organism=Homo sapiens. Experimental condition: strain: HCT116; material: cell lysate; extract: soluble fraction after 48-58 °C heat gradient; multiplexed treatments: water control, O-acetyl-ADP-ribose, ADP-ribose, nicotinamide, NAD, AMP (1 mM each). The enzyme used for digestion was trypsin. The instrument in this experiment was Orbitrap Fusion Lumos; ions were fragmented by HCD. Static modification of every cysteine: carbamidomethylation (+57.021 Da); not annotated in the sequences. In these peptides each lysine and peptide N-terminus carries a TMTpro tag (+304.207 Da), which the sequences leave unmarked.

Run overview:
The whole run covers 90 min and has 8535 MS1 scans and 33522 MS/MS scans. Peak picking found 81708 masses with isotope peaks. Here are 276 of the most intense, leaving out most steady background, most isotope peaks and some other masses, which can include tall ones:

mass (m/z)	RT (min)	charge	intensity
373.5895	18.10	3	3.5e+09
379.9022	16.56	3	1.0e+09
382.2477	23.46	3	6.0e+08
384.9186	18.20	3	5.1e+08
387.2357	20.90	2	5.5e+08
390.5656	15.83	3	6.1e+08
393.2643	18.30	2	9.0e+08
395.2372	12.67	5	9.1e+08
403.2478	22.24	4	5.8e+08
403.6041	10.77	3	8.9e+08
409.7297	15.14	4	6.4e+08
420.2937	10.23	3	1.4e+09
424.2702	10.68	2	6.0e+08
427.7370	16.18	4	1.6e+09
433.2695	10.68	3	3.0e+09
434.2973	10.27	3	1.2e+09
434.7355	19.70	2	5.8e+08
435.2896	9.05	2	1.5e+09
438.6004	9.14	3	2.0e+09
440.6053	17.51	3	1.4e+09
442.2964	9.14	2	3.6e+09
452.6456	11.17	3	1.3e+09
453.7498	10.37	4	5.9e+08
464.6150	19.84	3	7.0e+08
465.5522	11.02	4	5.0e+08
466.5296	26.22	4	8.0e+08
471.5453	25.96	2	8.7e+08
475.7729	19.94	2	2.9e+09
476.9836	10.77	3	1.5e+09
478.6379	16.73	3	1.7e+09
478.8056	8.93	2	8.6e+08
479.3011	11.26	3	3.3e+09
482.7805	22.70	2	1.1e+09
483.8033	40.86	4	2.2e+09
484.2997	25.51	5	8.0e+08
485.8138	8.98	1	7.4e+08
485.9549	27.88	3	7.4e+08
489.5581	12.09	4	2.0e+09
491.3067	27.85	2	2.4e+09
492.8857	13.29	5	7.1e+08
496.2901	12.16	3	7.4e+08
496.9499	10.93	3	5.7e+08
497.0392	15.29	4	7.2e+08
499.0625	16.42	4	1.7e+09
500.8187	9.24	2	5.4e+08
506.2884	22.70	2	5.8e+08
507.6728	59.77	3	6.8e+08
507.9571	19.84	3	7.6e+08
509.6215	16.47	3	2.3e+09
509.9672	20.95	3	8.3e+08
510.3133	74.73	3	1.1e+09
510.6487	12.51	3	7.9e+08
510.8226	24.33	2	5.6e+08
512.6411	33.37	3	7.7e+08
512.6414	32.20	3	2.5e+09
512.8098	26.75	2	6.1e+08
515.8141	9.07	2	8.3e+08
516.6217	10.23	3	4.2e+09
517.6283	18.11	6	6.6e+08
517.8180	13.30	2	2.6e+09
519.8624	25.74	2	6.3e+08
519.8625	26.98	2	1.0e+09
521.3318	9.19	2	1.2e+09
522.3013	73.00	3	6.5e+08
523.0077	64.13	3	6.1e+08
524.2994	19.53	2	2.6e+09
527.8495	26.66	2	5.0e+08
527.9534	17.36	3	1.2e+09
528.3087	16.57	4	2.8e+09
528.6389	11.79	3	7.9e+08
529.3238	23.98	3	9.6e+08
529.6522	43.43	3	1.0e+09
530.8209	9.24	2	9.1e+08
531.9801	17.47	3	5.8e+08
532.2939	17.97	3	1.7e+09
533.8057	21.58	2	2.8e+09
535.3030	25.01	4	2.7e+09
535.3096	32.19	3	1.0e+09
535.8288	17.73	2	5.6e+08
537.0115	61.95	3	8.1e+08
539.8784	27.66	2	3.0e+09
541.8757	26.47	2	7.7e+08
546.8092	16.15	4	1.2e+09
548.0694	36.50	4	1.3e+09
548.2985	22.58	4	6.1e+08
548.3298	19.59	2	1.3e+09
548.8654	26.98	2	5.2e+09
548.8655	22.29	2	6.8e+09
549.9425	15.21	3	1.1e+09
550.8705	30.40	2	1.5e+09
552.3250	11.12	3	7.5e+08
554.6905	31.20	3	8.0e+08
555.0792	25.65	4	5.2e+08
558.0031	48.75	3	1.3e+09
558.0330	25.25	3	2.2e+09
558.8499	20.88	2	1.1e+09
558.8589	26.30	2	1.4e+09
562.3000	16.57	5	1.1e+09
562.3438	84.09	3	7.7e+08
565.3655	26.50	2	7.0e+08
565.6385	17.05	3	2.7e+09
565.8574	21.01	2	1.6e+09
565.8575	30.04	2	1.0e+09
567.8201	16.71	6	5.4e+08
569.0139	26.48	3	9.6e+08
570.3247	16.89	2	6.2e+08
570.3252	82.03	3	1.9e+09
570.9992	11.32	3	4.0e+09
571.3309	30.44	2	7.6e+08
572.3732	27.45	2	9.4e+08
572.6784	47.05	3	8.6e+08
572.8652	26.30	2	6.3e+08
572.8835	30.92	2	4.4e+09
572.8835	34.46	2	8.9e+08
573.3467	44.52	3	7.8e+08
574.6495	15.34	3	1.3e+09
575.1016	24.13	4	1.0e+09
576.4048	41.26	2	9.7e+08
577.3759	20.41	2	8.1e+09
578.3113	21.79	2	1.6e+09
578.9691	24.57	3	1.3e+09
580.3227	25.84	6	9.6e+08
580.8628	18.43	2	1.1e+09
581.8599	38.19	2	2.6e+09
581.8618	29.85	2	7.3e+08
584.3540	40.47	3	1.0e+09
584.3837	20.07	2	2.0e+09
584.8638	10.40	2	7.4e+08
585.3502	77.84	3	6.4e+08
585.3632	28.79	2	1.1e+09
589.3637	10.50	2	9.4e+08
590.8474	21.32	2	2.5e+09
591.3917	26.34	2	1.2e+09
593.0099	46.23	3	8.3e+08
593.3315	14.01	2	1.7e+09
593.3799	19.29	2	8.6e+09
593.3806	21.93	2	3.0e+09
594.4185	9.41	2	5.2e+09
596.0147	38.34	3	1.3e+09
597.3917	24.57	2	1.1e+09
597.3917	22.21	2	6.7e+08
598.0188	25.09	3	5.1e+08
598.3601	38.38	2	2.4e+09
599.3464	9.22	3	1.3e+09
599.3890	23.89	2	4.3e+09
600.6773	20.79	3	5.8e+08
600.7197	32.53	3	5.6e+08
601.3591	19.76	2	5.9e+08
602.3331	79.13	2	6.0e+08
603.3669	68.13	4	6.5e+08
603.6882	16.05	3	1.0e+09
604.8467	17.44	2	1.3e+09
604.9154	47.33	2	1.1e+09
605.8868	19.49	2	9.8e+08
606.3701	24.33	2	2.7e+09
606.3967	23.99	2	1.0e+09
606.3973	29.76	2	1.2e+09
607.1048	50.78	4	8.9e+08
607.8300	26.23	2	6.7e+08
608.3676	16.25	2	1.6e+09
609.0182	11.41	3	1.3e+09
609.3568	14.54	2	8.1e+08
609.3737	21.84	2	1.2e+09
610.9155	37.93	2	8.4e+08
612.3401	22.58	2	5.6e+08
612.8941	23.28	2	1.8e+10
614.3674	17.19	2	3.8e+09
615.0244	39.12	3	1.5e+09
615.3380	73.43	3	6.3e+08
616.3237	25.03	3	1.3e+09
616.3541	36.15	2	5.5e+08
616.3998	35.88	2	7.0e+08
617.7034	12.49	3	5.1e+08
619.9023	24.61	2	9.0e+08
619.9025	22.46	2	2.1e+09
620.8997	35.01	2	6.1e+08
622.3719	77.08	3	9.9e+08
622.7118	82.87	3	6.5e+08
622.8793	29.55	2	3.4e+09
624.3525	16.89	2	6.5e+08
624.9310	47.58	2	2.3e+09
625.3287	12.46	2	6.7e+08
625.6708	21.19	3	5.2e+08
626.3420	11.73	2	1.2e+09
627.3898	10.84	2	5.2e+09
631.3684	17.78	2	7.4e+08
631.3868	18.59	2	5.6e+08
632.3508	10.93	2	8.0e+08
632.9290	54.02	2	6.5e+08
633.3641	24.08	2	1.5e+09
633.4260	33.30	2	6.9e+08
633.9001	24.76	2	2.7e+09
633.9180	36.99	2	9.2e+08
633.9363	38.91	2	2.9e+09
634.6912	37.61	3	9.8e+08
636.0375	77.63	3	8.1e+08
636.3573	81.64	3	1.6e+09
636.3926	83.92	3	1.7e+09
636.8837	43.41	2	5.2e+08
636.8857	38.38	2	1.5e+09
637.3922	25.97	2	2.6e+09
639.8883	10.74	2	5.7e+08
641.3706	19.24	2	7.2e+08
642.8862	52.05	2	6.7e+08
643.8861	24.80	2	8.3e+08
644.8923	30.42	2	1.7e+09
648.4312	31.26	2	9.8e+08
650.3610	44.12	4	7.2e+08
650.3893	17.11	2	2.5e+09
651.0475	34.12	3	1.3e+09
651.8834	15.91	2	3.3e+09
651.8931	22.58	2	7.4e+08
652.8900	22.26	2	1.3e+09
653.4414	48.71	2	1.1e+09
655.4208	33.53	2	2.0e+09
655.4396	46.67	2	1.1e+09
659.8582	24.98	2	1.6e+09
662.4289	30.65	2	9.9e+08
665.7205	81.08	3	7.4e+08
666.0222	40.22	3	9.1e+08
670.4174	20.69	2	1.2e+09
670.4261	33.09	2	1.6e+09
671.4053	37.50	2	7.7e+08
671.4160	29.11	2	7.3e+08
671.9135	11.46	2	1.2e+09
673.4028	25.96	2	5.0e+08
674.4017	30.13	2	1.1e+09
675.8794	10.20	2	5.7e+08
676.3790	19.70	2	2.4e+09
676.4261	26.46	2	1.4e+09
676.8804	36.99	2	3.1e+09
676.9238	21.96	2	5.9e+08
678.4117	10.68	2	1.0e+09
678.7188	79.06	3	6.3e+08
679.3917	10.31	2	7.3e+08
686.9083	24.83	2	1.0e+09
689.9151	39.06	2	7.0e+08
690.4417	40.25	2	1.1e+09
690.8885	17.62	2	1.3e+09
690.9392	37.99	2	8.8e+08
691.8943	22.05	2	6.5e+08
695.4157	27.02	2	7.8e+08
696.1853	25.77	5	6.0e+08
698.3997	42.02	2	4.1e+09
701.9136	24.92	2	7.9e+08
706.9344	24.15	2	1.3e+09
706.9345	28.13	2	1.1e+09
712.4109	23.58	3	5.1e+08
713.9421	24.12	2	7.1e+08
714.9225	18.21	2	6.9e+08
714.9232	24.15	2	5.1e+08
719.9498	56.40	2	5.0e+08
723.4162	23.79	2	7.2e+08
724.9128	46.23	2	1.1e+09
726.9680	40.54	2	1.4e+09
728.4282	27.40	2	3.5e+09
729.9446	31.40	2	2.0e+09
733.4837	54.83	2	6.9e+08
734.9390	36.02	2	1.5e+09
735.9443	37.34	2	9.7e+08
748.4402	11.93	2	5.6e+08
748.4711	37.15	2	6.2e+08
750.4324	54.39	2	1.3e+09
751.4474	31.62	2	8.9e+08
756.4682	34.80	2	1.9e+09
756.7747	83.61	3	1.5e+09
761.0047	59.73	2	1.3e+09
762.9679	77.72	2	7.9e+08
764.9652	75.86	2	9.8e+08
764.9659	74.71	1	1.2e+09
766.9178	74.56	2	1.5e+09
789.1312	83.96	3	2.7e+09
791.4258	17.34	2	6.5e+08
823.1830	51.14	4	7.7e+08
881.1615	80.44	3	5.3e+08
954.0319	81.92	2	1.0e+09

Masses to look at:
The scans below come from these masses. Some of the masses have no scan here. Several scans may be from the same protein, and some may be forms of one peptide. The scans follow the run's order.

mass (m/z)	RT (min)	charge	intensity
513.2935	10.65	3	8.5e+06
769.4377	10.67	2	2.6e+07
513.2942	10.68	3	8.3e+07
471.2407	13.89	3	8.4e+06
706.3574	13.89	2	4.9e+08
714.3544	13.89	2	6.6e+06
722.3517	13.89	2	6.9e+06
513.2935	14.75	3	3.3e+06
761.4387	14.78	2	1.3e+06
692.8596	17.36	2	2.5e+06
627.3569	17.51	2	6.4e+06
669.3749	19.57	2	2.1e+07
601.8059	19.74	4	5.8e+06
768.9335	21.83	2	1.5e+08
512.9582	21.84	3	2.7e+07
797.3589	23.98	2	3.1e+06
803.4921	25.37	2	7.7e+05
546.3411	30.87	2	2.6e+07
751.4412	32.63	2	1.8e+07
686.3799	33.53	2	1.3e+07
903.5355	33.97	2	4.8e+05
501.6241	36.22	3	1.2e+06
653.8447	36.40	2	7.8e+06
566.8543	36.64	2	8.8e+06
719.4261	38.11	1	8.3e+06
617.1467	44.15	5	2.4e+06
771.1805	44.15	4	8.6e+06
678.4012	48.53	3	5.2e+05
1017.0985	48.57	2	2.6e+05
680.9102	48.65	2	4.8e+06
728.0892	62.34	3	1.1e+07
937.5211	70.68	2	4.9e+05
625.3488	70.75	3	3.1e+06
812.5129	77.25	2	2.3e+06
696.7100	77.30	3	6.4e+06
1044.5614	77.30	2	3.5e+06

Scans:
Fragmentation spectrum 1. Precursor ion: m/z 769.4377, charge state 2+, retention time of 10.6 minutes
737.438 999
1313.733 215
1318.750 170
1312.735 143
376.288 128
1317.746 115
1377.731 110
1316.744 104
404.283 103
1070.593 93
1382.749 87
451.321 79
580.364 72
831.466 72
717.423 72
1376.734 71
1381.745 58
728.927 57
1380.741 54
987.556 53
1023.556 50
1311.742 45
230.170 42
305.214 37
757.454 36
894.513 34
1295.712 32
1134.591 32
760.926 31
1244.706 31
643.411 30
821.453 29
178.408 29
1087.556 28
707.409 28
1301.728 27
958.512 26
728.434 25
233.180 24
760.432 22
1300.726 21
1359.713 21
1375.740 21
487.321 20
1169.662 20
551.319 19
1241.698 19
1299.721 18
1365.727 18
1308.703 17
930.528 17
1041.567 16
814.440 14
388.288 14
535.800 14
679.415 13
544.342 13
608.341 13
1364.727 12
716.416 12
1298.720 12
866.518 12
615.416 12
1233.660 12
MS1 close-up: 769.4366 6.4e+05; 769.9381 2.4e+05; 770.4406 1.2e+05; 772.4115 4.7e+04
Labelled peaks:
451.32: y1 +K
580.36: y2 +E
717.42: y3 +H
831.47: y4 +N
930.53: y5 +V
987.56: y6 +G
1134.59: y7 +M(+15.99)
404.28: b1 +V
551.32: b2 +M(+15.99)
608.34: b3 +G
707.41: b4 +V
821.45: b5 +N
958.51: b6 +H
1087.56: b7 +E
814.44: y4-NH3
1070.59: y7-CH4SO
487.32: b2-CH4SO
544.34: b3-CH4SO
643.41: b4-CH4SO
757.45: b5-CH4SO
894.51: b6-CH4SO
1023.56: b7-CH4SO
376.29: a1
679.42: a4
737.44: prec-CH4SO++
760.43: prec-H2O++
760.93: prec-NH3++
305.21: tag ion
Proposed sequence: VM(+15.99)GVNHEK
Confidence: 99%
Source protein: Glyceraldehyde-3-phosphate dehydrogenase (GAPDH, P04406)

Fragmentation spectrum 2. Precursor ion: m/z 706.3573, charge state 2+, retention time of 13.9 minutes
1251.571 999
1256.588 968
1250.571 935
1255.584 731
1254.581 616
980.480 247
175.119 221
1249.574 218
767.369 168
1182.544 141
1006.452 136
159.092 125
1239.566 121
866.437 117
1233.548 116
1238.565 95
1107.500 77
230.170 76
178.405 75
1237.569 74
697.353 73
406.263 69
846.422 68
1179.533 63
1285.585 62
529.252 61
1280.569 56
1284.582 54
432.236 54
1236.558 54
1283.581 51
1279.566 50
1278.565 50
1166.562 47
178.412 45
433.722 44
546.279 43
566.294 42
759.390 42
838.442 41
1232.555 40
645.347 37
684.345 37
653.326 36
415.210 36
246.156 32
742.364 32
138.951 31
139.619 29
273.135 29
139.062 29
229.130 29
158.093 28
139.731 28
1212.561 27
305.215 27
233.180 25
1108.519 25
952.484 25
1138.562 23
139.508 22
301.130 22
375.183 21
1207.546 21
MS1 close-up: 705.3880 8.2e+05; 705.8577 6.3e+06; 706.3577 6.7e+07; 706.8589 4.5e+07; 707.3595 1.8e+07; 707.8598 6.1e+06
Labelled peaks:
175.12: y1 +R
246.16: y2 +A
432.24: y3 +W
546.28: y4 +N
645.35: y5 +V
759.39: y6 +N
846.42: y7 +S
1006.45: y8 +C
406.26: b1 +T
566.29: b2 +C
653.33: b3 +S
767.37: b4 +N
866.44: b5 +V
980.48: b6 +N
1166.56: b7 +W
158.09: y1-NH3
229.13: y2-NH3
415.21: y3-NH3
529.25: y4-NH3
742.36: y6-NH3
838.44: a5
952.48: a6
1138.56: a7
697.35: prec-H2O++
159.09: W immonium
305.22: tag ion
Proposed sequence: TCSNVNWAR
Confidence: 99%
Source protein: Zinc finger Ran-binding domain-containing protein 2 (ZRANB2, O95218)

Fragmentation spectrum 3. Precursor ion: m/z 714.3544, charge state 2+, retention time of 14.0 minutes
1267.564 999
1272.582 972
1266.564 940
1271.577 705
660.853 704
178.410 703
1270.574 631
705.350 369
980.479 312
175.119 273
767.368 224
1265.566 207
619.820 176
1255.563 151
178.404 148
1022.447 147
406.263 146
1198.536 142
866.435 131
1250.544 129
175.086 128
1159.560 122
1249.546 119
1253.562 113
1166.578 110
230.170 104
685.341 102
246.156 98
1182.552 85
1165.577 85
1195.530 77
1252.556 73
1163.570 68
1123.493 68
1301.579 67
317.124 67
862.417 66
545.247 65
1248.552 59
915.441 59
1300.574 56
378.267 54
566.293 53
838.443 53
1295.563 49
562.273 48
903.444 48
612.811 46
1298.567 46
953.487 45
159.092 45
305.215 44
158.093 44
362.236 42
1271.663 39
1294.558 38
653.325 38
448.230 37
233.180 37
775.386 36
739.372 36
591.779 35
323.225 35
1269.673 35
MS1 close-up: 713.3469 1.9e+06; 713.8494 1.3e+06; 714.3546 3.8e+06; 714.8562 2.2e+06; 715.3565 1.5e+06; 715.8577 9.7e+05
Relative to scan 2, the neutral mass is about 15.99 Da heavier. Recurring here: scan 2's b1, b2, b3, b4, b5, b6, y1 and y2. Moved by the same mass: scan 2's b7 to 1182.55, y3 to 448.23, y4 to 562.27, y6 to 775.39, y7 to 862.42.
Labelled peaks:
175.12: y1 +R
246.16: y2 +A
448.23: y3 +W(+15.99)
562.27: y4 +N
775.39: y6 +NV
862.42: y7 +S
1022.45: y8 +C
406.26: b1 +T
566.29: b2 +C
653.33: b3 +S
767.37: b4 +N
866.44: b5 +V
980.48: b6 +N
1182.55: b7 +W(+15.99)
158.09: y1-NH3
545.25: y4-NH3
378.27: a1
739.37: a4
838.44: a5
705.35: prec-H2O++
159.09: W immonium
305.22: tag ion
Proposed sequence: TCSNVNW(+15.99)AR
Confidence: 90%
Source protein: Zinc finger Ran-binding domain-containing protein 2 (ZRANB2, O95218)

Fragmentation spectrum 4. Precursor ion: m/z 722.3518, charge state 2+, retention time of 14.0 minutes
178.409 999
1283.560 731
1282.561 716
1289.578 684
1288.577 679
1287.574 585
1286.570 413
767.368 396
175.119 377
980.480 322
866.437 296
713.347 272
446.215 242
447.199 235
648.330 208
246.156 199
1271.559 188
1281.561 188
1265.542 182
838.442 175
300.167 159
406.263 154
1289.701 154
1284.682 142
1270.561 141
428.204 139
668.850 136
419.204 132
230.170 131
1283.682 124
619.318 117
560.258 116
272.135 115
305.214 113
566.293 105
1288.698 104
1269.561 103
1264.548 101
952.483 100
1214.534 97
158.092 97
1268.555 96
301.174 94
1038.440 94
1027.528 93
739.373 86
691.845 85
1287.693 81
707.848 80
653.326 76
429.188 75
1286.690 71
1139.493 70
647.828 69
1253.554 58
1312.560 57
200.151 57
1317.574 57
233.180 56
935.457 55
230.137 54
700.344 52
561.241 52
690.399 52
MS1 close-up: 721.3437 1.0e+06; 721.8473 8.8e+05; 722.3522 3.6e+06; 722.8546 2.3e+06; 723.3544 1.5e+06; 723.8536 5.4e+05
Against scan 2, this peptide measures about 31.99 Da heavier. The peaks in common include that scan's b1, b2, b3, b4, b5, b6, y1 and y2. Moved by the same mass: that scan's y8 to 1038.44.
Labelled peaks:
175.12: y1 +R
246.16: y2 +A
1038.44: y8
406.26: b1 +T
566.29: b2 +C
653.33: b3 +S
767.37: b4 +N
866.44: b5 +V
980.48: b6 +N
158.09: y1-NH3
446.22: y3-H2O
447.20: y3-NH3
560.26: y4-H2O
561.24: y4-NH3
739.37: a4
838.44: a5
952.48: a6
713.35: prec-H2O++
305.21: tag ion
Proposed sequence: TCSNVNW(+31.99)AR
Confidence: 90%
Source protein: Zinc finger Ran-binding domain-containing protein 2 (ZRANB2, O95218)

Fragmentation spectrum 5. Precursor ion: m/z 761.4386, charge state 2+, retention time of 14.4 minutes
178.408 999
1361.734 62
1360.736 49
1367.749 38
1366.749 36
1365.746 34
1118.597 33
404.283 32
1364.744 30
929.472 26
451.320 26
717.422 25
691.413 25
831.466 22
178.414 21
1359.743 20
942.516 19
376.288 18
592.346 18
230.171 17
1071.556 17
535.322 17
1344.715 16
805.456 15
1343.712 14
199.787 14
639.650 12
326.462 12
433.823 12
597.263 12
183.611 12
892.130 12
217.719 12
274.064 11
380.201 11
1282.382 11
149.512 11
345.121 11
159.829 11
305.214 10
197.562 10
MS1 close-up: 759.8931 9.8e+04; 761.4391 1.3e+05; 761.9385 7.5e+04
Against scan 1, this peptide measures about 16.00 Da lighter. The peaks in common include scan 1's b1, y1, y3 and y4. Shifted by that mass: that scan's b2 to 535.32, b3 to 592.35, b4 to 691.41, b5 to 805.46, b6 to 942.52.
Labelled peaks:
451.32: y1 +K
717.42: y3 +HE
831.47: y4 +N
1118.60: y7 +MGV
404.28: b1 +V
535.32: b2 +M
592.35: b3 +G
691.41: b4 +V
805.46: b5 +N
942.52: b6 +H
1071.56: b7 +E
376.29: a1
305.21: tag ion
Proposed sequence: VMGVNHEK
Confidence: 90%
Source protein: Glyceraldehyde-3-phosphate dehydrogenase (GAPDH, P04406)

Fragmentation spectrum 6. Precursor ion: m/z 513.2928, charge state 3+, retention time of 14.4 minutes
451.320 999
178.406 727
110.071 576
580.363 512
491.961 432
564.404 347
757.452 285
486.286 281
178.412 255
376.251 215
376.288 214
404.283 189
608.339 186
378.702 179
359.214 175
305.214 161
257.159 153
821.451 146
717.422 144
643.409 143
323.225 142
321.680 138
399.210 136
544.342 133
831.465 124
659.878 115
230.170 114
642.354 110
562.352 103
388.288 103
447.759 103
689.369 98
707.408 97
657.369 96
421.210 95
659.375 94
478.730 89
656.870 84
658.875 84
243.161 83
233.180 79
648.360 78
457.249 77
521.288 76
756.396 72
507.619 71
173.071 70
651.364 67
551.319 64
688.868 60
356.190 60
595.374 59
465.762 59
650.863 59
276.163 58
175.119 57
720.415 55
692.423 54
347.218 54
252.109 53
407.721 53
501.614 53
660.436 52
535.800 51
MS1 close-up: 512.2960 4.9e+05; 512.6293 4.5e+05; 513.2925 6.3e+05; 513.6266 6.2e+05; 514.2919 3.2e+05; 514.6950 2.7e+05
Same neutral mass as scan 1, at another charge, but 4 min later. Recurring here: scan 1's b2, b3, b4, b5, y1, y2, y3 and y4.
Labelled peaks:
451.32: y1 +K
580.36: y2 +E
717.42: y3 +H
359.21: y3++
831.47: y4 +N
404.28: b1 +V
551.32: b2 +M(+15.99)
608.34: b3 +G
707.41: b4 +V
821.45: b5 +N
562.35: y2-H2O
407.72: y4-NH3++
544.34: b3-CH4SO
643.41: b4-CH4SO
757.45: b5-CH4SO
376.29: a1
491.96: prec-CH4SO+++
507.62: prec-NH3+++
110.07: H immonium
305.21: tag ion
Proposed sequence: VM(+15.99)GVNHEK
Confidence: 99%
Source protein: Glyceraldehyde-3-phosphate dehydrogenase (GAPDH, P04406)

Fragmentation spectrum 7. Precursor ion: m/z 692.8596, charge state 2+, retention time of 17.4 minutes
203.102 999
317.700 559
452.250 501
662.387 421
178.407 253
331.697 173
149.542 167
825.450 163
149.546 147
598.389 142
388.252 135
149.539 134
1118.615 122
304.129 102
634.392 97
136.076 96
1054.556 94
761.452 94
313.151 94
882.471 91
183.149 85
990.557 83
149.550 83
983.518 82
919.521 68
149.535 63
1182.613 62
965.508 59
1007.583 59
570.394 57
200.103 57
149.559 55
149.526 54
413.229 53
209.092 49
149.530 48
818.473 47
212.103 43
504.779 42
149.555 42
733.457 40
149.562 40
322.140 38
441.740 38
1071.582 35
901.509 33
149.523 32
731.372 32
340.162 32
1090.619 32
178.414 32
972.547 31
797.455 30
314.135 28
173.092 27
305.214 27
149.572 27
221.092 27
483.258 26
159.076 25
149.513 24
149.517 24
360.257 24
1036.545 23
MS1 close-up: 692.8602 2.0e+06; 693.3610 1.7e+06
Labelled peaks:
203.10: y2 +PS
452.25: b1 +M(+15.99)
662.39: b3 +PI
825.45: b4 +Y
882.47: b5 +G
983.52: b6 +T
1054.56: b7 +A
1182.61: b8 +Q
313.15: y3-H2O
314.14: y3-NH3
598.39: b3-CH4SO
761.45: b4-CH4SO
818.47: b5-CH4SO
919.52: b6-CH4SO
965.51: b6-H2O
990.56: b7-CH4SO
1036.55: b7-H2O
1118.62: b8-CH4SO
634.39: a3
797.46: a4
159.08: GT internal
173.09: TA internal
200.10: AQ internal
221.09: YG internal
304.13: YGT-H2O internal
322.14: YGT internal
136.08: Y immonium
305.21: tag ion
Proposed sequence: M(+15.99)PIYGTAQPS
Confidence: 99%
Source protein: Paladin (PALD1, Q9ULE6)

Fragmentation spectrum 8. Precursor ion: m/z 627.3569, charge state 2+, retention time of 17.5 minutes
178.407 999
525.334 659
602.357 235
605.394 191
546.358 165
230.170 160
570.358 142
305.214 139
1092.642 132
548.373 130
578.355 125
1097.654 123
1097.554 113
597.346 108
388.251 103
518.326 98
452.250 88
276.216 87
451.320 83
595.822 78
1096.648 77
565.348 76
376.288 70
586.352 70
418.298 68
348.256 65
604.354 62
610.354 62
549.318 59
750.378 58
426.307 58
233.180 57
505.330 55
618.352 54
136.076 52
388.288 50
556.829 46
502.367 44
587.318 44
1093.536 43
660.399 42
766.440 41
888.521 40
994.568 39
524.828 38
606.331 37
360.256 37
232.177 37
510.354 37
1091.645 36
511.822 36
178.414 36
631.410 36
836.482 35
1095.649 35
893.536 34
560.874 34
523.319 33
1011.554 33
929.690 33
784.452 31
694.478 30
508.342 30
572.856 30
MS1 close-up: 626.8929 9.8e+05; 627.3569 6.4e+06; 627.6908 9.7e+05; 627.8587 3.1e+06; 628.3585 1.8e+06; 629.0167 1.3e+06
Labelled peaks: none
Proposed sequence: no confident match

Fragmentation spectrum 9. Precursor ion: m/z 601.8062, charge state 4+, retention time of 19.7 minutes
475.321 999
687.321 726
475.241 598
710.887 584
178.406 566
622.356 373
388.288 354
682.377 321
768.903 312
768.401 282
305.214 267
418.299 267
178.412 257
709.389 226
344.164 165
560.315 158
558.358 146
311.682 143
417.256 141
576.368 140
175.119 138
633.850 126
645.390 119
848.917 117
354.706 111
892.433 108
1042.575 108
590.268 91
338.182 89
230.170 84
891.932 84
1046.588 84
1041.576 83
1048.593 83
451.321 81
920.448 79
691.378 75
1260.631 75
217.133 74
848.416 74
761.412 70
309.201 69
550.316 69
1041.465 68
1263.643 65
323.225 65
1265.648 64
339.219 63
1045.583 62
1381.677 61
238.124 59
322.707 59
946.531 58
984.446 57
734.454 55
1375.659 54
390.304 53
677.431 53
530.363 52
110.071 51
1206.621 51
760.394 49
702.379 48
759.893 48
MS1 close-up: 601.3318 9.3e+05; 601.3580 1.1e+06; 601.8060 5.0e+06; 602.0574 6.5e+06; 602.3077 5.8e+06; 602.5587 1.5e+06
Labelled peaks:
175.12: y1 +R
338.18: y2 +Y
475.24: y3 +H
238.12: y3++
590.27: y4 +D
687.32: y5 +P
344.16: y5++
560.32: y6++ +K
633.85: y7++ +F
682.38: y8++ +P
710.89: y9++ +G
768.40: y10++ +D
848.42: y11++ +C
891.93: y12++ +S
418.30: b1 +L
475.32: b2 +G
622.36: b3 +M(+15.99)
709.39: b4 +S
984.45: b6 +CD
1041.47: b7 +G
702.38: y9-NH3++
759.89: y10-NH3++
558.36: b3-CH4SO
645.39: b4-CH4SO
691.38: b4-H2O
920.45: b6-CH4SO
390.30: a1
530.36: KP internal
677.43: PFK internal
734.45: GPFK internal
110.07: H immonium
305.21: tag ion
760.39: y10-NH3++ iso1
768.90: y10++ iso1
848.92: y11++ iso1
892.43: y12++ iso1
Proposed sequence: LGM(+15.99)SCDGPFKPDHYR
Confidence: 99%
Source protein: Adenosylhomocysteinase (AHCY, P23526)

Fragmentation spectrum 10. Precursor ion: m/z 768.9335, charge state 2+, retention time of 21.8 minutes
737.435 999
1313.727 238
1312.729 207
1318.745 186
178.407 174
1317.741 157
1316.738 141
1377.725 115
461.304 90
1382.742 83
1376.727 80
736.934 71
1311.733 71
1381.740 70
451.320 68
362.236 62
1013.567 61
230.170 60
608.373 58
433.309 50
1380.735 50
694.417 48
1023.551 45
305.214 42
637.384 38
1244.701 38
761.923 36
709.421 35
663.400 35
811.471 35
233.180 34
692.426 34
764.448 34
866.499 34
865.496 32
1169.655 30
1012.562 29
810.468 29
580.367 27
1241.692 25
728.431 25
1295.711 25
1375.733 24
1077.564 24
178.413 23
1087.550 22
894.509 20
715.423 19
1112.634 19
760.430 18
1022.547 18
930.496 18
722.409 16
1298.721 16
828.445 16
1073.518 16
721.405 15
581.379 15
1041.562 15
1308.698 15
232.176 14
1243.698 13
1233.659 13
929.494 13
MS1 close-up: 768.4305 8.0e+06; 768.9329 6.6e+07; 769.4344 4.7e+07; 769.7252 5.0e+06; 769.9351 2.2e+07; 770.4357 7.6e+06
Labelled peaks:
451.32: y1 +K
580.37: y2 +E
828.45: y4 +TM(+15.99)
929.49: y5 +T
362.24: b1 +G
461.30: b2 +V
608.37: b3 +F
709.42: b4 +T
810.47: b5 +T
663.40: y3-CH4SO
764.45: y4-CH4SO
865.50: y5-CH4SO
1012.56: y6-CH4SO
1022.55: b7-CH4SO
433.31: a2
736.93: prec-CH4SO++
305.21: tag ion
866.50: y5-CH4SO iso1
Proposed sequence: GVFTTM(+15.99)EK
Confidence: 90%
Source protein: Glyceraldehyde-3-phosphate dehydrogenase (GAPDH, P04406)

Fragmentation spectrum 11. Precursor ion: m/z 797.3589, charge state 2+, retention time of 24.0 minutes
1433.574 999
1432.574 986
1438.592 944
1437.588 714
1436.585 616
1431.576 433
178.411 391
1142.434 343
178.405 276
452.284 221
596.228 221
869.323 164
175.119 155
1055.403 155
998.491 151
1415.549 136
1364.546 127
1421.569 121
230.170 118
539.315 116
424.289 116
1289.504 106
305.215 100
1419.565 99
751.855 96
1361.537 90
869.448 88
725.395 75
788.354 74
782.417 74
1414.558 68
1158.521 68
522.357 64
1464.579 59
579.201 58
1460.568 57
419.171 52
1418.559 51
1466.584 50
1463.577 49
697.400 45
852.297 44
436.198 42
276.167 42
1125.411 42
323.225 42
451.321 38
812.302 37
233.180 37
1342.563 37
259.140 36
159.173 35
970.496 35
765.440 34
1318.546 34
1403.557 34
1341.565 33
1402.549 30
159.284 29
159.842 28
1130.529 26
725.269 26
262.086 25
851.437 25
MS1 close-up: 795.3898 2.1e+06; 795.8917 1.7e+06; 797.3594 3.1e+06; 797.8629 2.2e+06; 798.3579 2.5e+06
Labelled peaks:
175.12: y1 +R
276.17: y2 +T
436.20: y3 +C
596.23: y4 +C
725.27: y5 +E
812.30: y6 +S
869.32: y7 +G
1055.40: y8 +W
1142.43: y9 +S
452.28: b1 +F
539.32: b2 +S
725.40: b3 +W
782.42: b4 +G
869.45: b5 +S
998.49: b6 +E
1158.52: b7 +C
1318.55: b8 +C
259.14: y2-NH3
419.17: y3-NH3
579.20: y4-NH3
852.30: y7-NH3
1125.41: y9-NH3
851.44: b5-H2O
424.29: a1
697.40: a3
970.50: a6
1130.53: a7
788.35: prec-H2O++
305.22: tag ion
Proposed sequence: FSWGSECCTR
Confidence: 99%
Source protein: Small ribosomal subunit protein eS8 (RPS8, P62241)

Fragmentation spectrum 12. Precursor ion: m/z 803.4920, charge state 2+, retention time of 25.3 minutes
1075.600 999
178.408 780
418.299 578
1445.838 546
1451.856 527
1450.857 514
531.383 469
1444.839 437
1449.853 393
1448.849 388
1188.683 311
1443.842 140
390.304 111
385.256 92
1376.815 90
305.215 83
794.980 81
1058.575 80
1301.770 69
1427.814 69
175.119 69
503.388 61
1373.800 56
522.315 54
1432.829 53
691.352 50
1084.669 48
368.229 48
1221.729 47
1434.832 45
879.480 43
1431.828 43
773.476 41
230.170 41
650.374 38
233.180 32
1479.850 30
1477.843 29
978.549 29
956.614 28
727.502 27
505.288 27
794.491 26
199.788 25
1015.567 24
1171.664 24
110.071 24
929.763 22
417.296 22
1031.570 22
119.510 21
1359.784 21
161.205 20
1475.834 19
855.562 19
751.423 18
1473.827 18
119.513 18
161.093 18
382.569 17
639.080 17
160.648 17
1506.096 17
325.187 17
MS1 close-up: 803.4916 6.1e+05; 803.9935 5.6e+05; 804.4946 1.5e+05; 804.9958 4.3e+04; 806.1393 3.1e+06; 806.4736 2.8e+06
Labelled peaks:
175.12: y1 +R
385.26: y3 +PI
522.32: y4 +H
650.37: y5 +Q
751.42: y6 +T
879.48: y7 +Q
978.55: y8 +V
1075.60: y9 +P
1188.68: y10 +I
418.30: b1 +L
531.38: b2 +I
727.50: b4 +PV
855.56: b5 +Q
956.61: b6 +T
1084.67: b7 +Q
1221.73: b8 +H
368.23: y3-NH3
505.29: y4-NH3
1058.58: y9-NH3
1171.66: y10-NH3
390.30: a1
503.39: a2
794.49: prec-H2O++
794.98: prec-NH3++
325.19: PVQ internal
691.35: PVQTQH internal
110.07: H immonium
305.22: tag ion
Proposed sequence: LIPVQTQHPIR
Confidence: 99%
Source protein: Glucose-6-phosphate isomerase (GPI, P06744)

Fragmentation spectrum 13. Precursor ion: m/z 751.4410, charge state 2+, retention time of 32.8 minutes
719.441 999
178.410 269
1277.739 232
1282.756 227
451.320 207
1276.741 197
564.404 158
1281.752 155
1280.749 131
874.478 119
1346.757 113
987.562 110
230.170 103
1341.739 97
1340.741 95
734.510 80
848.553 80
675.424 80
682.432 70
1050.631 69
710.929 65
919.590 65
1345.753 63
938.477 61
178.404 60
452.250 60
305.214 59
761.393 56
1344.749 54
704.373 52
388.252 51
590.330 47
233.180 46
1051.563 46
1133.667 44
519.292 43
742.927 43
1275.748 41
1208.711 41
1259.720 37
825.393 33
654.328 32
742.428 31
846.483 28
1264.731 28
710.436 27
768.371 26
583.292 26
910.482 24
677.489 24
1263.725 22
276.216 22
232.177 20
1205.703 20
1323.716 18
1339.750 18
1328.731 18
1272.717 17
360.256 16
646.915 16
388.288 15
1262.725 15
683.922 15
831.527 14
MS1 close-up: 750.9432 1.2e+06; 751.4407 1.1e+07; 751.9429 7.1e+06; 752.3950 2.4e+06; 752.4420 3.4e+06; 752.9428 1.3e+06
Labelled peaks:
451.32: y1 +K
564.40: y2 +L
677.49: y3 +I
734.51: y4 +G
848.55: y5 +N
919.59: y6 +A
1050.63: y7 +M
452.25: b1 +M(+15.99)
583.29: b2 +M
654.33: b3 +A
768.37: b4 +N
825.39: b5 +G
938.48: b6 +I
1051.56: b7 +L
831.53: y5-NH3
519.29: b2-CH4SO
590.33: b3-CH4SO
704.37: b4-CH4SO
761.39: b5-CH4SO
874.48: b6-CH4SO
987.56: b7-CH4SO
910.48: a6
719.44: prec-CH4SO++
742.43: prec-H2O++
742.93: prec-NH3++
305.21: tag ion
Proposed sequence: M(+15.99)MANGILK
Confidence: 99%
Source protein: Adenosylhomocysteinase (AHCY, P23526)

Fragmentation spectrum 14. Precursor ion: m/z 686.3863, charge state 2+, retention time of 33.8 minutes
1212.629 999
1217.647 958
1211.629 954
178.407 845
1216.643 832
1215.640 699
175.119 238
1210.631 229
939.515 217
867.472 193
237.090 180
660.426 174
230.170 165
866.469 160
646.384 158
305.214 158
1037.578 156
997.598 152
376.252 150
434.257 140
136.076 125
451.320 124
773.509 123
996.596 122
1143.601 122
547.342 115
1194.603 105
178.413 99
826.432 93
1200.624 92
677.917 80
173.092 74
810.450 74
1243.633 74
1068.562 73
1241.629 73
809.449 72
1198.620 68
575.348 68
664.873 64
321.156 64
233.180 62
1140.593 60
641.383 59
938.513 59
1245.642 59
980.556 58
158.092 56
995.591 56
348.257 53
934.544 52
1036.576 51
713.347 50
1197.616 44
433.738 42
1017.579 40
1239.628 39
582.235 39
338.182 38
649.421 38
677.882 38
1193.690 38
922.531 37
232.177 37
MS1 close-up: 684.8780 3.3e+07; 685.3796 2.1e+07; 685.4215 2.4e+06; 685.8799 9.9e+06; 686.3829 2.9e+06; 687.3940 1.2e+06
Labelled peaks:
175.12: y1 +R
338.18: y2 +Y
938.51: y7
434.26: b1 +E
547.34: b2 +I
660.43: b3 +I
773.51: b4 +I
158.09: y1-NH3
321.16: y2-NH3
582.24: y4-NH3
136.08: Y immonium
305.21: tag ion
Proposed sequence: EIIICTYR
Confidence: 90%
Source protein: Paladin (PALD1, Q9ULE6)

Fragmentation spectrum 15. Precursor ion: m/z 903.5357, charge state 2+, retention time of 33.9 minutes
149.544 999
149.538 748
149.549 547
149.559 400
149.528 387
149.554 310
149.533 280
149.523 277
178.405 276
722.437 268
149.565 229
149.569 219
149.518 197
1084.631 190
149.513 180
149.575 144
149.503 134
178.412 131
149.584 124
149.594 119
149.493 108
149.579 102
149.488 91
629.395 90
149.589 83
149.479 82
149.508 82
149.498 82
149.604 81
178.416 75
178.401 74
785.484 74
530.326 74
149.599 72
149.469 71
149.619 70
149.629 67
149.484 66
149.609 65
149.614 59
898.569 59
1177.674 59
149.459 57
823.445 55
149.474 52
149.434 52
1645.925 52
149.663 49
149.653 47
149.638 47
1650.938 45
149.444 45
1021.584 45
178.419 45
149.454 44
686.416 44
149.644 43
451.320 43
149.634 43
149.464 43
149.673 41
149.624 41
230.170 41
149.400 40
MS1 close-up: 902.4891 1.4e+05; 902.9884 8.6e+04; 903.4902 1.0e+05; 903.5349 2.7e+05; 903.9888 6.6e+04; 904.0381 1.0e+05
Labelled peaks:
451.32: y1 +K
722.44: y4 +PSS
1021.58: y7 +IAD
1177.67: y9 +GV
530.33: b2 +PQ
629.40: b3 +V
686.42: b4 +G
785.48: b5 +V
898.57: b6 +I
1084.63: b8 +AD
Proposed sequence: PQVGVIADPSSK
Confidence: 85%
Other candidates: anything else [15%]
Source protein: Collagen alpha-1(XII) chain (COL12A1, Q99715)

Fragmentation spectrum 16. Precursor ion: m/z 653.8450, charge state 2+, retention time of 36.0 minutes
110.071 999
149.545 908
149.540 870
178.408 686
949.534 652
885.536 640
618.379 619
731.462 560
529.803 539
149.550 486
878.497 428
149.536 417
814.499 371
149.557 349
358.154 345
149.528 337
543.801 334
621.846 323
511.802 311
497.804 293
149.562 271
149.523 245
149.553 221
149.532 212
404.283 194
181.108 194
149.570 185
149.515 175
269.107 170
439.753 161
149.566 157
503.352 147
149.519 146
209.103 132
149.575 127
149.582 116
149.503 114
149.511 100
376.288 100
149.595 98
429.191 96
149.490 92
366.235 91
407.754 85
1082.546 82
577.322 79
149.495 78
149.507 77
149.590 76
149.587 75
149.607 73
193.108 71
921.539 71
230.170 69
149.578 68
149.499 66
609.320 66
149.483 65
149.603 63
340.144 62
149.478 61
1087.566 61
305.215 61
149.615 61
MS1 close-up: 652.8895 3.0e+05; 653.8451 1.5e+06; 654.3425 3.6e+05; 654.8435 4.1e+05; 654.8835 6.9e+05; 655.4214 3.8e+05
Labelled peaks:
358.15: y3 +HMA
429.19: y4 +A
404.28: b1 +V
503.35: b2 +V
618.38: b3 +D
731.46: b4 +L
878.50: b5 +M(+15.99)
949.53: b6 +A
543.80: b7++ +H
609.32: b8++ +M
340.14: y3-H2O
814.50: b5-CH4SO
885.54: b6-CH4SO
376.29: a1
921.54: a6
621.85: prec-CH4SO++
110.07: H immonium
305.22: tag ion
Proposed sequence: VVDLM(+15.99)AHMA
Confidence: 99%
Source protein: Glyceraldehyde-3-phosphate dehydrogenase (GAPDH, P04406)

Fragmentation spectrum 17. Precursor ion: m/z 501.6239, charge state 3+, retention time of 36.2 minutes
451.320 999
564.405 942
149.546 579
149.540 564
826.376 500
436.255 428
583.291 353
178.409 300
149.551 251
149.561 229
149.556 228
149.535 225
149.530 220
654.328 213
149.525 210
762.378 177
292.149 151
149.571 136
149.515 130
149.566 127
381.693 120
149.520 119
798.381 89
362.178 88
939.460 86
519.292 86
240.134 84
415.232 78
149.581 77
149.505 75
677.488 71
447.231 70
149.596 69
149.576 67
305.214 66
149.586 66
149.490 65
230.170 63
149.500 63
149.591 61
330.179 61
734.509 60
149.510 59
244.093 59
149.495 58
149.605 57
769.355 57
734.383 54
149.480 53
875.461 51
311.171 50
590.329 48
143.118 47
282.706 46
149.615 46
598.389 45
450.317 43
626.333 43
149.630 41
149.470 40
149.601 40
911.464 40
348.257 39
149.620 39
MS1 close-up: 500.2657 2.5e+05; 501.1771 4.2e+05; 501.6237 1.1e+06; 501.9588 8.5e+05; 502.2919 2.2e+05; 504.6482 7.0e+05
Against scan 13, the neutral mass is about 0.98 Da heavier. The peaks in common include that scan's b2, b3, y1, y2, y3 and y4. Shifted by that mass: scan 13's b4 to 769.36, b5 to 826.38, b6 to 939.46.
Labelled peaks:
451.32: y1 +K
564.41: y2 +L
282.71: y2++
677.49: y3 +I
734.51: y4 +G
436.26: b1 +M
583.29: b2 +M(+15.99)
654.33: b3 +A
769.36: b4 +N(+0.98)
826.38: b5 +G
939.46: b6 +I
519.29: b2-CH4SO
590.33: b3-CH4SO
762.38: b5-CH4SO
875.46: b6-CH4SO
626.33: a3
798.38: a5
911.46: a6
244.09: AN(+0.98)G internal
305.21: tag ion
Proposed sequence: MM(+15.99)AN(+0.98)GILK
Confidence: 98%
Source protein: Adenosylhomocysteinase (AHCY, P23526)

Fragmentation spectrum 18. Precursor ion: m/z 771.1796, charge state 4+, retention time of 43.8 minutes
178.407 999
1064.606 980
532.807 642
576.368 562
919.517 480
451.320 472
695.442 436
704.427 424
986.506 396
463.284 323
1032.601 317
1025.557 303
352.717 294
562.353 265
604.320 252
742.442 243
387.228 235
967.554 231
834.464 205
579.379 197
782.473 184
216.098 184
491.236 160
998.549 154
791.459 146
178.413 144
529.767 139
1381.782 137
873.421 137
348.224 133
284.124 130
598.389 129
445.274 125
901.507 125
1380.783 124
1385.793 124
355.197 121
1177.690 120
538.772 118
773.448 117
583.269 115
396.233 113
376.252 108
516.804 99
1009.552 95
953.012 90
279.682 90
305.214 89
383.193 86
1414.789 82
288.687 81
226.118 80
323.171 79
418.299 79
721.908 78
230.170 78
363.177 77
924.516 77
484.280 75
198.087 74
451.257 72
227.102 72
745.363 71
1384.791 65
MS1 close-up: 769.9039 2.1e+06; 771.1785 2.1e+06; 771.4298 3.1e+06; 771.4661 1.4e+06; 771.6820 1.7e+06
Labelled peaks:
451.32: y1 +K
579.38: y2 +Q
742.44: y3 +Y
967.55: y5 +PQ
484.28: y5++
1064.61: y6 +P
532.81: y6++
1177.69: y7 +L
721.91: y9++ +HQ
834.46: y11++ +PQ
1025.56: y15++
376.25: b1 +A
463.28: b2 +S
576.37: b3 +L
704.43: b4 +Q
791.46: b5 +S
919.52: b6 +Q
1032.60: b7 +L
1414.79: b11
953.01: b15++
1009.55: b16++ +L
562.35: y2-NH3
445.27: b2-H2O
773.45: b5-H2O
901.51: b6-H2O
198.09: QS-H2O internal
216.10: QS internal
226.12: PQ internal
227.10: PE internal
284.12: PEG internal
323.17: PPQ internal
363.18: PQH internal
383.19: PEGV internal
491.24: PQHQ internal
604.32: PQHQL internal
305.21: tag ion
Proposed sequence: ASLQSQLPEGVPQHQLPPQYQK
Confidence: 99%
Source protein: TGF-beta-activated kinase 1 and MAP3K7-binding protein 1 (TAB1, Q15750)

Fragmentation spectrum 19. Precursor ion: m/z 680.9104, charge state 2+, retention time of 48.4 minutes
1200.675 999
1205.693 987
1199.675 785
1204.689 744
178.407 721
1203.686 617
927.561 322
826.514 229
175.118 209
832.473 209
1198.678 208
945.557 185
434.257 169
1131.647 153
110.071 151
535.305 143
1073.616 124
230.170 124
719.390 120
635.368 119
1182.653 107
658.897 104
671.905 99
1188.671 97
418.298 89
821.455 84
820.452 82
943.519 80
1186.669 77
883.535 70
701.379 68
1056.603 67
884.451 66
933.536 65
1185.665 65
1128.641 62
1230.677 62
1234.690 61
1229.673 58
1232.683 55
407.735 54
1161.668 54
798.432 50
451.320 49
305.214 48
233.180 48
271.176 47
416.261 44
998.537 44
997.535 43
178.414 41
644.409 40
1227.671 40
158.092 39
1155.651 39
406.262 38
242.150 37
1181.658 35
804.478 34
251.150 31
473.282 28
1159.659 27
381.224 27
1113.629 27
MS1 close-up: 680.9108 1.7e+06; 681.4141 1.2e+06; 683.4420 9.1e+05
Labelled peaks:
175.12: y1 +R
416.26: y3 +QL
826.51: y7
927.56: y8 +T
434.26: b1 +E
535.31: b2 +T
719.39: b4 +PS
832.47: b5 +L
945.56: b6 +L
1073.62: b7 +Q
158.09: y1-NH3
271.18: y2-NH3
701.38: b4-H2O
406.26: a1
804.48: a5
671.91: prec-H2O++
305.21: tag ion
Proposed sequence: ETPSLLQLR
Confidence: 99%
Source protein: Paladin (PALD1, Q9ULE6)

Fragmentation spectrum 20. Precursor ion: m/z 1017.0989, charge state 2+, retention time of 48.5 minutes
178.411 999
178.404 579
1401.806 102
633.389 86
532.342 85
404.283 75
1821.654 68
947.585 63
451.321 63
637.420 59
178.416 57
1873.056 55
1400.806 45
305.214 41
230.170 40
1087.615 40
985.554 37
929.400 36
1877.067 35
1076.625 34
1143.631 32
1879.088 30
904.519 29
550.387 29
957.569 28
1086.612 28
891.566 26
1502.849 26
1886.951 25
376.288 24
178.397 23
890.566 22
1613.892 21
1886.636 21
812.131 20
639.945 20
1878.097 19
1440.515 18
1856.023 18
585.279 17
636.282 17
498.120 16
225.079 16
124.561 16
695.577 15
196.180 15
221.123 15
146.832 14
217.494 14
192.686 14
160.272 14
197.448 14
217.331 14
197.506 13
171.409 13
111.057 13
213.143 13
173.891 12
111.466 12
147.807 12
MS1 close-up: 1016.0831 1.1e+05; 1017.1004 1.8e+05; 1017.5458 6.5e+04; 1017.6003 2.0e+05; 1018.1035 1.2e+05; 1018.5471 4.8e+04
Labelled peaks:
451.32: y1 +K
550.39: y2 +V
637.42: y3 +S
890.57: y6 +PGV
947.59: y7 +G
1076.63: y8 +E
1400.81: y11 +PNL
404.28: b1 +V
532.34: b2 +Q
633.39: b3 +T
957.57: b6 +PNL
1086.61: b7 +E
1143.63: b8 +G
376.29: a1
305.21: tag ion
Proposed sequence: VQTPNLEGPGVSVK
Confidence: 99%
Source protein: Collagen alpha-1(XII) chain (COL12A1, Q99715)

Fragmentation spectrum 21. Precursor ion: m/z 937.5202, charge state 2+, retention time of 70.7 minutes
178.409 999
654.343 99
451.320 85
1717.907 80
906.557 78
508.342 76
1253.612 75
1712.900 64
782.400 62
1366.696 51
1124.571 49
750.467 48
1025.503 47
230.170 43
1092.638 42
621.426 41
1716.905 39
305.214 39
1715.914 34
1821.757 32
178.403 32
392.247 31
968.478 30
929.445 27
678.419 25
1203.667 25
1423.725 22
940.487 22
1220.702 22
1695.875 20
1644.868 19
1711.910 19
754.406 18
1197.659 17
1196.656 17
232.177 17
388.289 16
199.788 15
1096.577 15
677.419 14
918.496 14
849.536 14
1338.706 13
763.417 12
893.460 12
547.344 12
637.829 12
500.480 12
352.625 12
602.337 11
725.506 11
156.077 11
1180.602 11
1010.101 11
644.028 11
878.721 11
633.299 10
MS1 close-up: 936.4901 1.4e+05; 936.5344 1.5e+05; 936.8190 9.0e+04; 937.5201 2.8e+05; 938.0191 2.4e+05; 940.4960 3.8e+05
Labelled peaks:
451.32: y1 +K
508.34: y2 +G
621.43: y3 +L
750.47: y4 +E
849.54: y5 +V
906.56: y6 +G
1092.64: y7 +W
1220.70: y8 +Q
392.25: b1 +S
654.34: b3 +FD
782.40: b4 +Q
968.48: b5 +W
1025.50: b6 +G
1124.57: b7 +V
1253.61: b8 +E
1366.70: b9 +L
1423.73: b10 +G
1203.67: y8-NH3
602.34: y8-NH3++
754.41: a4
940.49: a5
1096.58: a7
1338.71: a9
305.21: tag ion
Proposed sequence: SFDQWGVELGK
Confidence: 99%
Source protein: Glucose-6-phosphate isomerase (GPI, P06744)

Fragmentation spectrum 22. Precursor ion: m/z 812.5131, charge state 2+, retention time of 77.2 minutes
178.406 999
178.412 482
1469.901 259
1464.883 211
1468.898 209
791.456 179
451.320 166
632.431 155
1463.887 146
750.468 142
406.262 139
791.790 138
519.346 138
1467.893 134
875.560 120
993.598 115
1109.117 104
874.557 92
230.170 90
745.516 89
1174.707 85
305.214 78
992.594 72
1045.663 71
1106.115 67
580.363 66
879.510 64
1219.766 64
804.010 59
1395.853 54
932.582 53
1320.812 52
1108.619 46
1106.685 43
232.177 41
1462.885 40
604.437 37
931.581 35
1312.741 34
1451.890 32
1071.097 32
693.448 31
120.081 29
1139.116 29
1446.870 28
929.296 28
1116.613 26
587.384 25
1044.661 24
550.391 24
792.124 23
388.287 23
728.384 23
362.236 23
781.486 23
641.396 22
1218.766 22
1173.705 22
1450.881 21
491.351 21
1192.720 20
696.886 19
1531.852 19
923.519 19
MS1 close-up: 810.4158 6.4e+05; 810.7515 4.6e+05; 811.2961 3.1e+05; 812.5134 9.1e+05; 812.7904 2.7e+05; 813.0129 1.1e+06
Labelled peaks:
451.32: y1 +K
580.36: y2 +E
693.45: y3 +L
750.47: y4 +G
879.51: y5 +E
992.59: y6 +L
1218.77: y8 +LI
406.26: b1 +T
519.35: b2 +L
632.43: b3 +I
745.52: b4 +L
874.56: b5 +E
931.58: b6 +G
1044.66: b7 +L
1173.71: b8 +E
491.35: a2
604.44: a3
305.21: tag ion
Proposed sequence: TLILEGLEK
Confidence: 99%
Source protein: von Willebrand factor A domain-containing protein 8 (VWA8, A3KMH1)

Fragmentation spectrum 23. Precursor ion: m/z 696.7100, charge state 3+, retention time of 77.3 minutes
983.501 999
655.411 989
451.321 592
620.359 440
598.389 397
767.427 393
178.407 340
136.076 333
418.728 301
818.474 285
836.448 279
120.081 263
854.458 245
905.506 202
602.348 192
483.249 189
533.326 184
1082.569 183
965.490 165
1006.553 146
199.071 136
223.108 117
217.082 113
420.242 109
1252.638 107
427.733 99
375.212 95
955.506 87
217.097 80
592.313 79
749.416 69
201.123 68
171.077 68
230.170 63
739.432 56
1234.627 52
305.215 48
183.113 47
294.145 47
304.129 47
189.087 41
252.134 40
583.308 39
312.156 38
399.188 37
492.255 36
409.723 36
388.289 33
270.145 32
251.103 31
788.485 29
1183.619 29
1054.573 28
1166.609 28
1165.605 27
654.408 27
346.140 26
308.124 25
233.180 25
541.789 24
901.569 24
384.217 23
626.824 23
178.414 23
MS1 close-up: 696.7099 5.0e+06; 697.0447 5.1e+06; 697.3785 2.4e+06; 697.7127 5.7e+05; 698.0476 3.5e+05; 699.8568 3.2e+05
Labelled peaks:
451.32: y1 +K
598.39: y2 +F
655.41: y3 +G
818.47: y4 +Y
905.51: y5 +S
1006.55: y6 +T
420.24: b1 +D
533.33: b2 +L
620.36: b3 +S
767.43: b4 +F
854.46: b5 +S
983.50: b6 +E
1082.57: b7 +V
1183.62: b8 +T
602.35: b3-H2O
749.42: b4-H2O
836.45: b5-H2O
965.49: b6-H2O
1165.61: b8-H2O
1252.64: b9-H2O
739.43: a4
955.51: a6
1054.57: a7
171.08: TS-H2O internal
183.11: LS-H2O internal
189.09: TS internal
199.07: SE-H2O internal
201.12: LS internal
217.08: SE internal
223.11: SY-CO internal
251.10: SY internal
308.12: SYG internal
120.08: F immonium
136.08: Y immonium
305.22: tag ion
1166.61: b8-H2O iso1
Proposed sequence: DLSFSEVTSYGFK
Confidence: 99%
Source protein: Collagen alpha-1(XII) chain (COL12A1, Q99715)

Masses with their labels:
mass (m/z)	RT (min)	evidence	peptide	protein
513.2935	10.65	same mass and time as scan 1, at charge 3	VM(+15.99)GVNHEK	GAPDH
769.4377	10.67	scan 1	VM(+15.99)GVNHEK	GAPDH
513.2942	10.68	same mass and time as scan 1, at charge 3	VM(+15.99)GVNHEK	GAPDH
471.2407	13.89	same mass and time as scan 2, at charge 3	TCSNVNWAR	ZRANB2
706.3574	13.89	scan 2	TCSNVNWAR	ZRANB2
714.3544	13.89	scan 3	TCSNVNW(+15.99)AR	ZRANB2
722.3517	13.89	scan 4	TCSNVNW(+31.99)AR	ZRANB2
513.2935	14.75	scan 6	VM(+15.99)GVNHEK	GAPDH
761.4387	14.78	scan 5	VMGVNHEK	GAPDH
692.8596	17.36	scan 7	M(+15.99)PIYGTAQPS	PALD1
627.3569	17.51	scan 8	unlabelled	-
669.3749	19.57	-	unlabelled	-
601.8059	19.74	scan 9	LGM(+15.99)SCDGPFKPDHYR	AHCY
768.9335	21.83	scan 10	GVFTTM(+15.99)EK	GAPDH
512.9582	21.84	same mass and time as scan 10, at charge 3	GVFTTM(+15.99)EK	GAPDH
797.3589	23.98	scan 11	FSWGSECCTR	RPS8
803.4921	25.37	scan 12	LIPVQTQHPIR	GPI
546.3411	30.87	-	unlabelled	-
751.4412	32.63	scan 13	M(+15.99)MANGILK	AHCY
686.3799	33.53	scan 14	EIIICTYR	PALD1
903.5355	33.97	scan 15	PQVGVIADPSSK	COL12A1
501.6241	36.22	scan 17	MM(+15.99)AN(+0.98)GILK	AHCY
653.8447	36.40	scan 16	VVDLM(+15.99)AHMA	GAPDH
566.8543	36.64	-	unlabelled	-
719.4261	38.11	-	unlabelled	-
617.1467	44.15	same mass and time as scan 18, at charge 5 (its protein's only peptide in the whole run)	ASLQSQLPEGVPQHQLPPQYQK	TAB1 (rests on one peptide)
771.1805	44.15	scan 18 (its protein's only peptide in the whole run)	ASLQSQLPEGVPQHQLPPQYQK	TAB1 (rests on one peptide)
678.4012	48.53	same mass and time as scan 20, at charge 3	VQTPNLEGPGVSVK	COL12A1
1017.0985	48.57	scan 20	VQTPNLEGPGVSVK	COL12A1
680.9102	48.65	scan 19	ETPSLLQLR	PALD1
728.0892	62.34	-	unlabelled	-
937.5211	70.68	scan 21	SFDQWGVELGK	GPI
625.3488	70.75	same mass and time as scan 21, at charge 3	SFDQWGVELGK	GPI
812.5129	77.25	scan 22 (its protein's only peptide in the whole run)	TLILEGLEK	VWA8 (rests on one peptide)
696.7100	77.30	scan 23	DLSFSEVTSYGFK	COL12A1
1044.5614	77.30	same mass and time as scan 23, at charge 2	DLSFSEVTSYGFK	COL12A1

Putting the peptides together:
- Scans 1, 5, 6, 10 and 16: 3 peptides of Glyceraldehyde-3-phosphate dehydrogenase (GAPDH, P04406). These scans cover residues 100-107, 132-139 and 324-332 of its 335 residues.
- Scans 7, 14 and 19: 3 peptides of Paladin (PALD1, Q9ULE6). These scans cover residues 291-299, 512-521 and 746-753 of its 856 residues.
- Scans 9, 13 and 17: 2 peptides of Adenosylhomocysteinase (AHCY, P23526). These scans cover residues 167-174 and 417-431 of its 432 residues.
- Scans 12 and 21: 2 peptides of Glucose-6-phosphate isomerase (GPI, P06744). These scans cover residues 407-417 and 509-519 of its 558 residues.
- Scans 15, 20 and 23: 3 peptides of Collagen alpha-1(XII) chain (COL12A1, Q99715). These scans cover residues 637-649, 2274-2287 and 2606-2617 of its 3063 residues.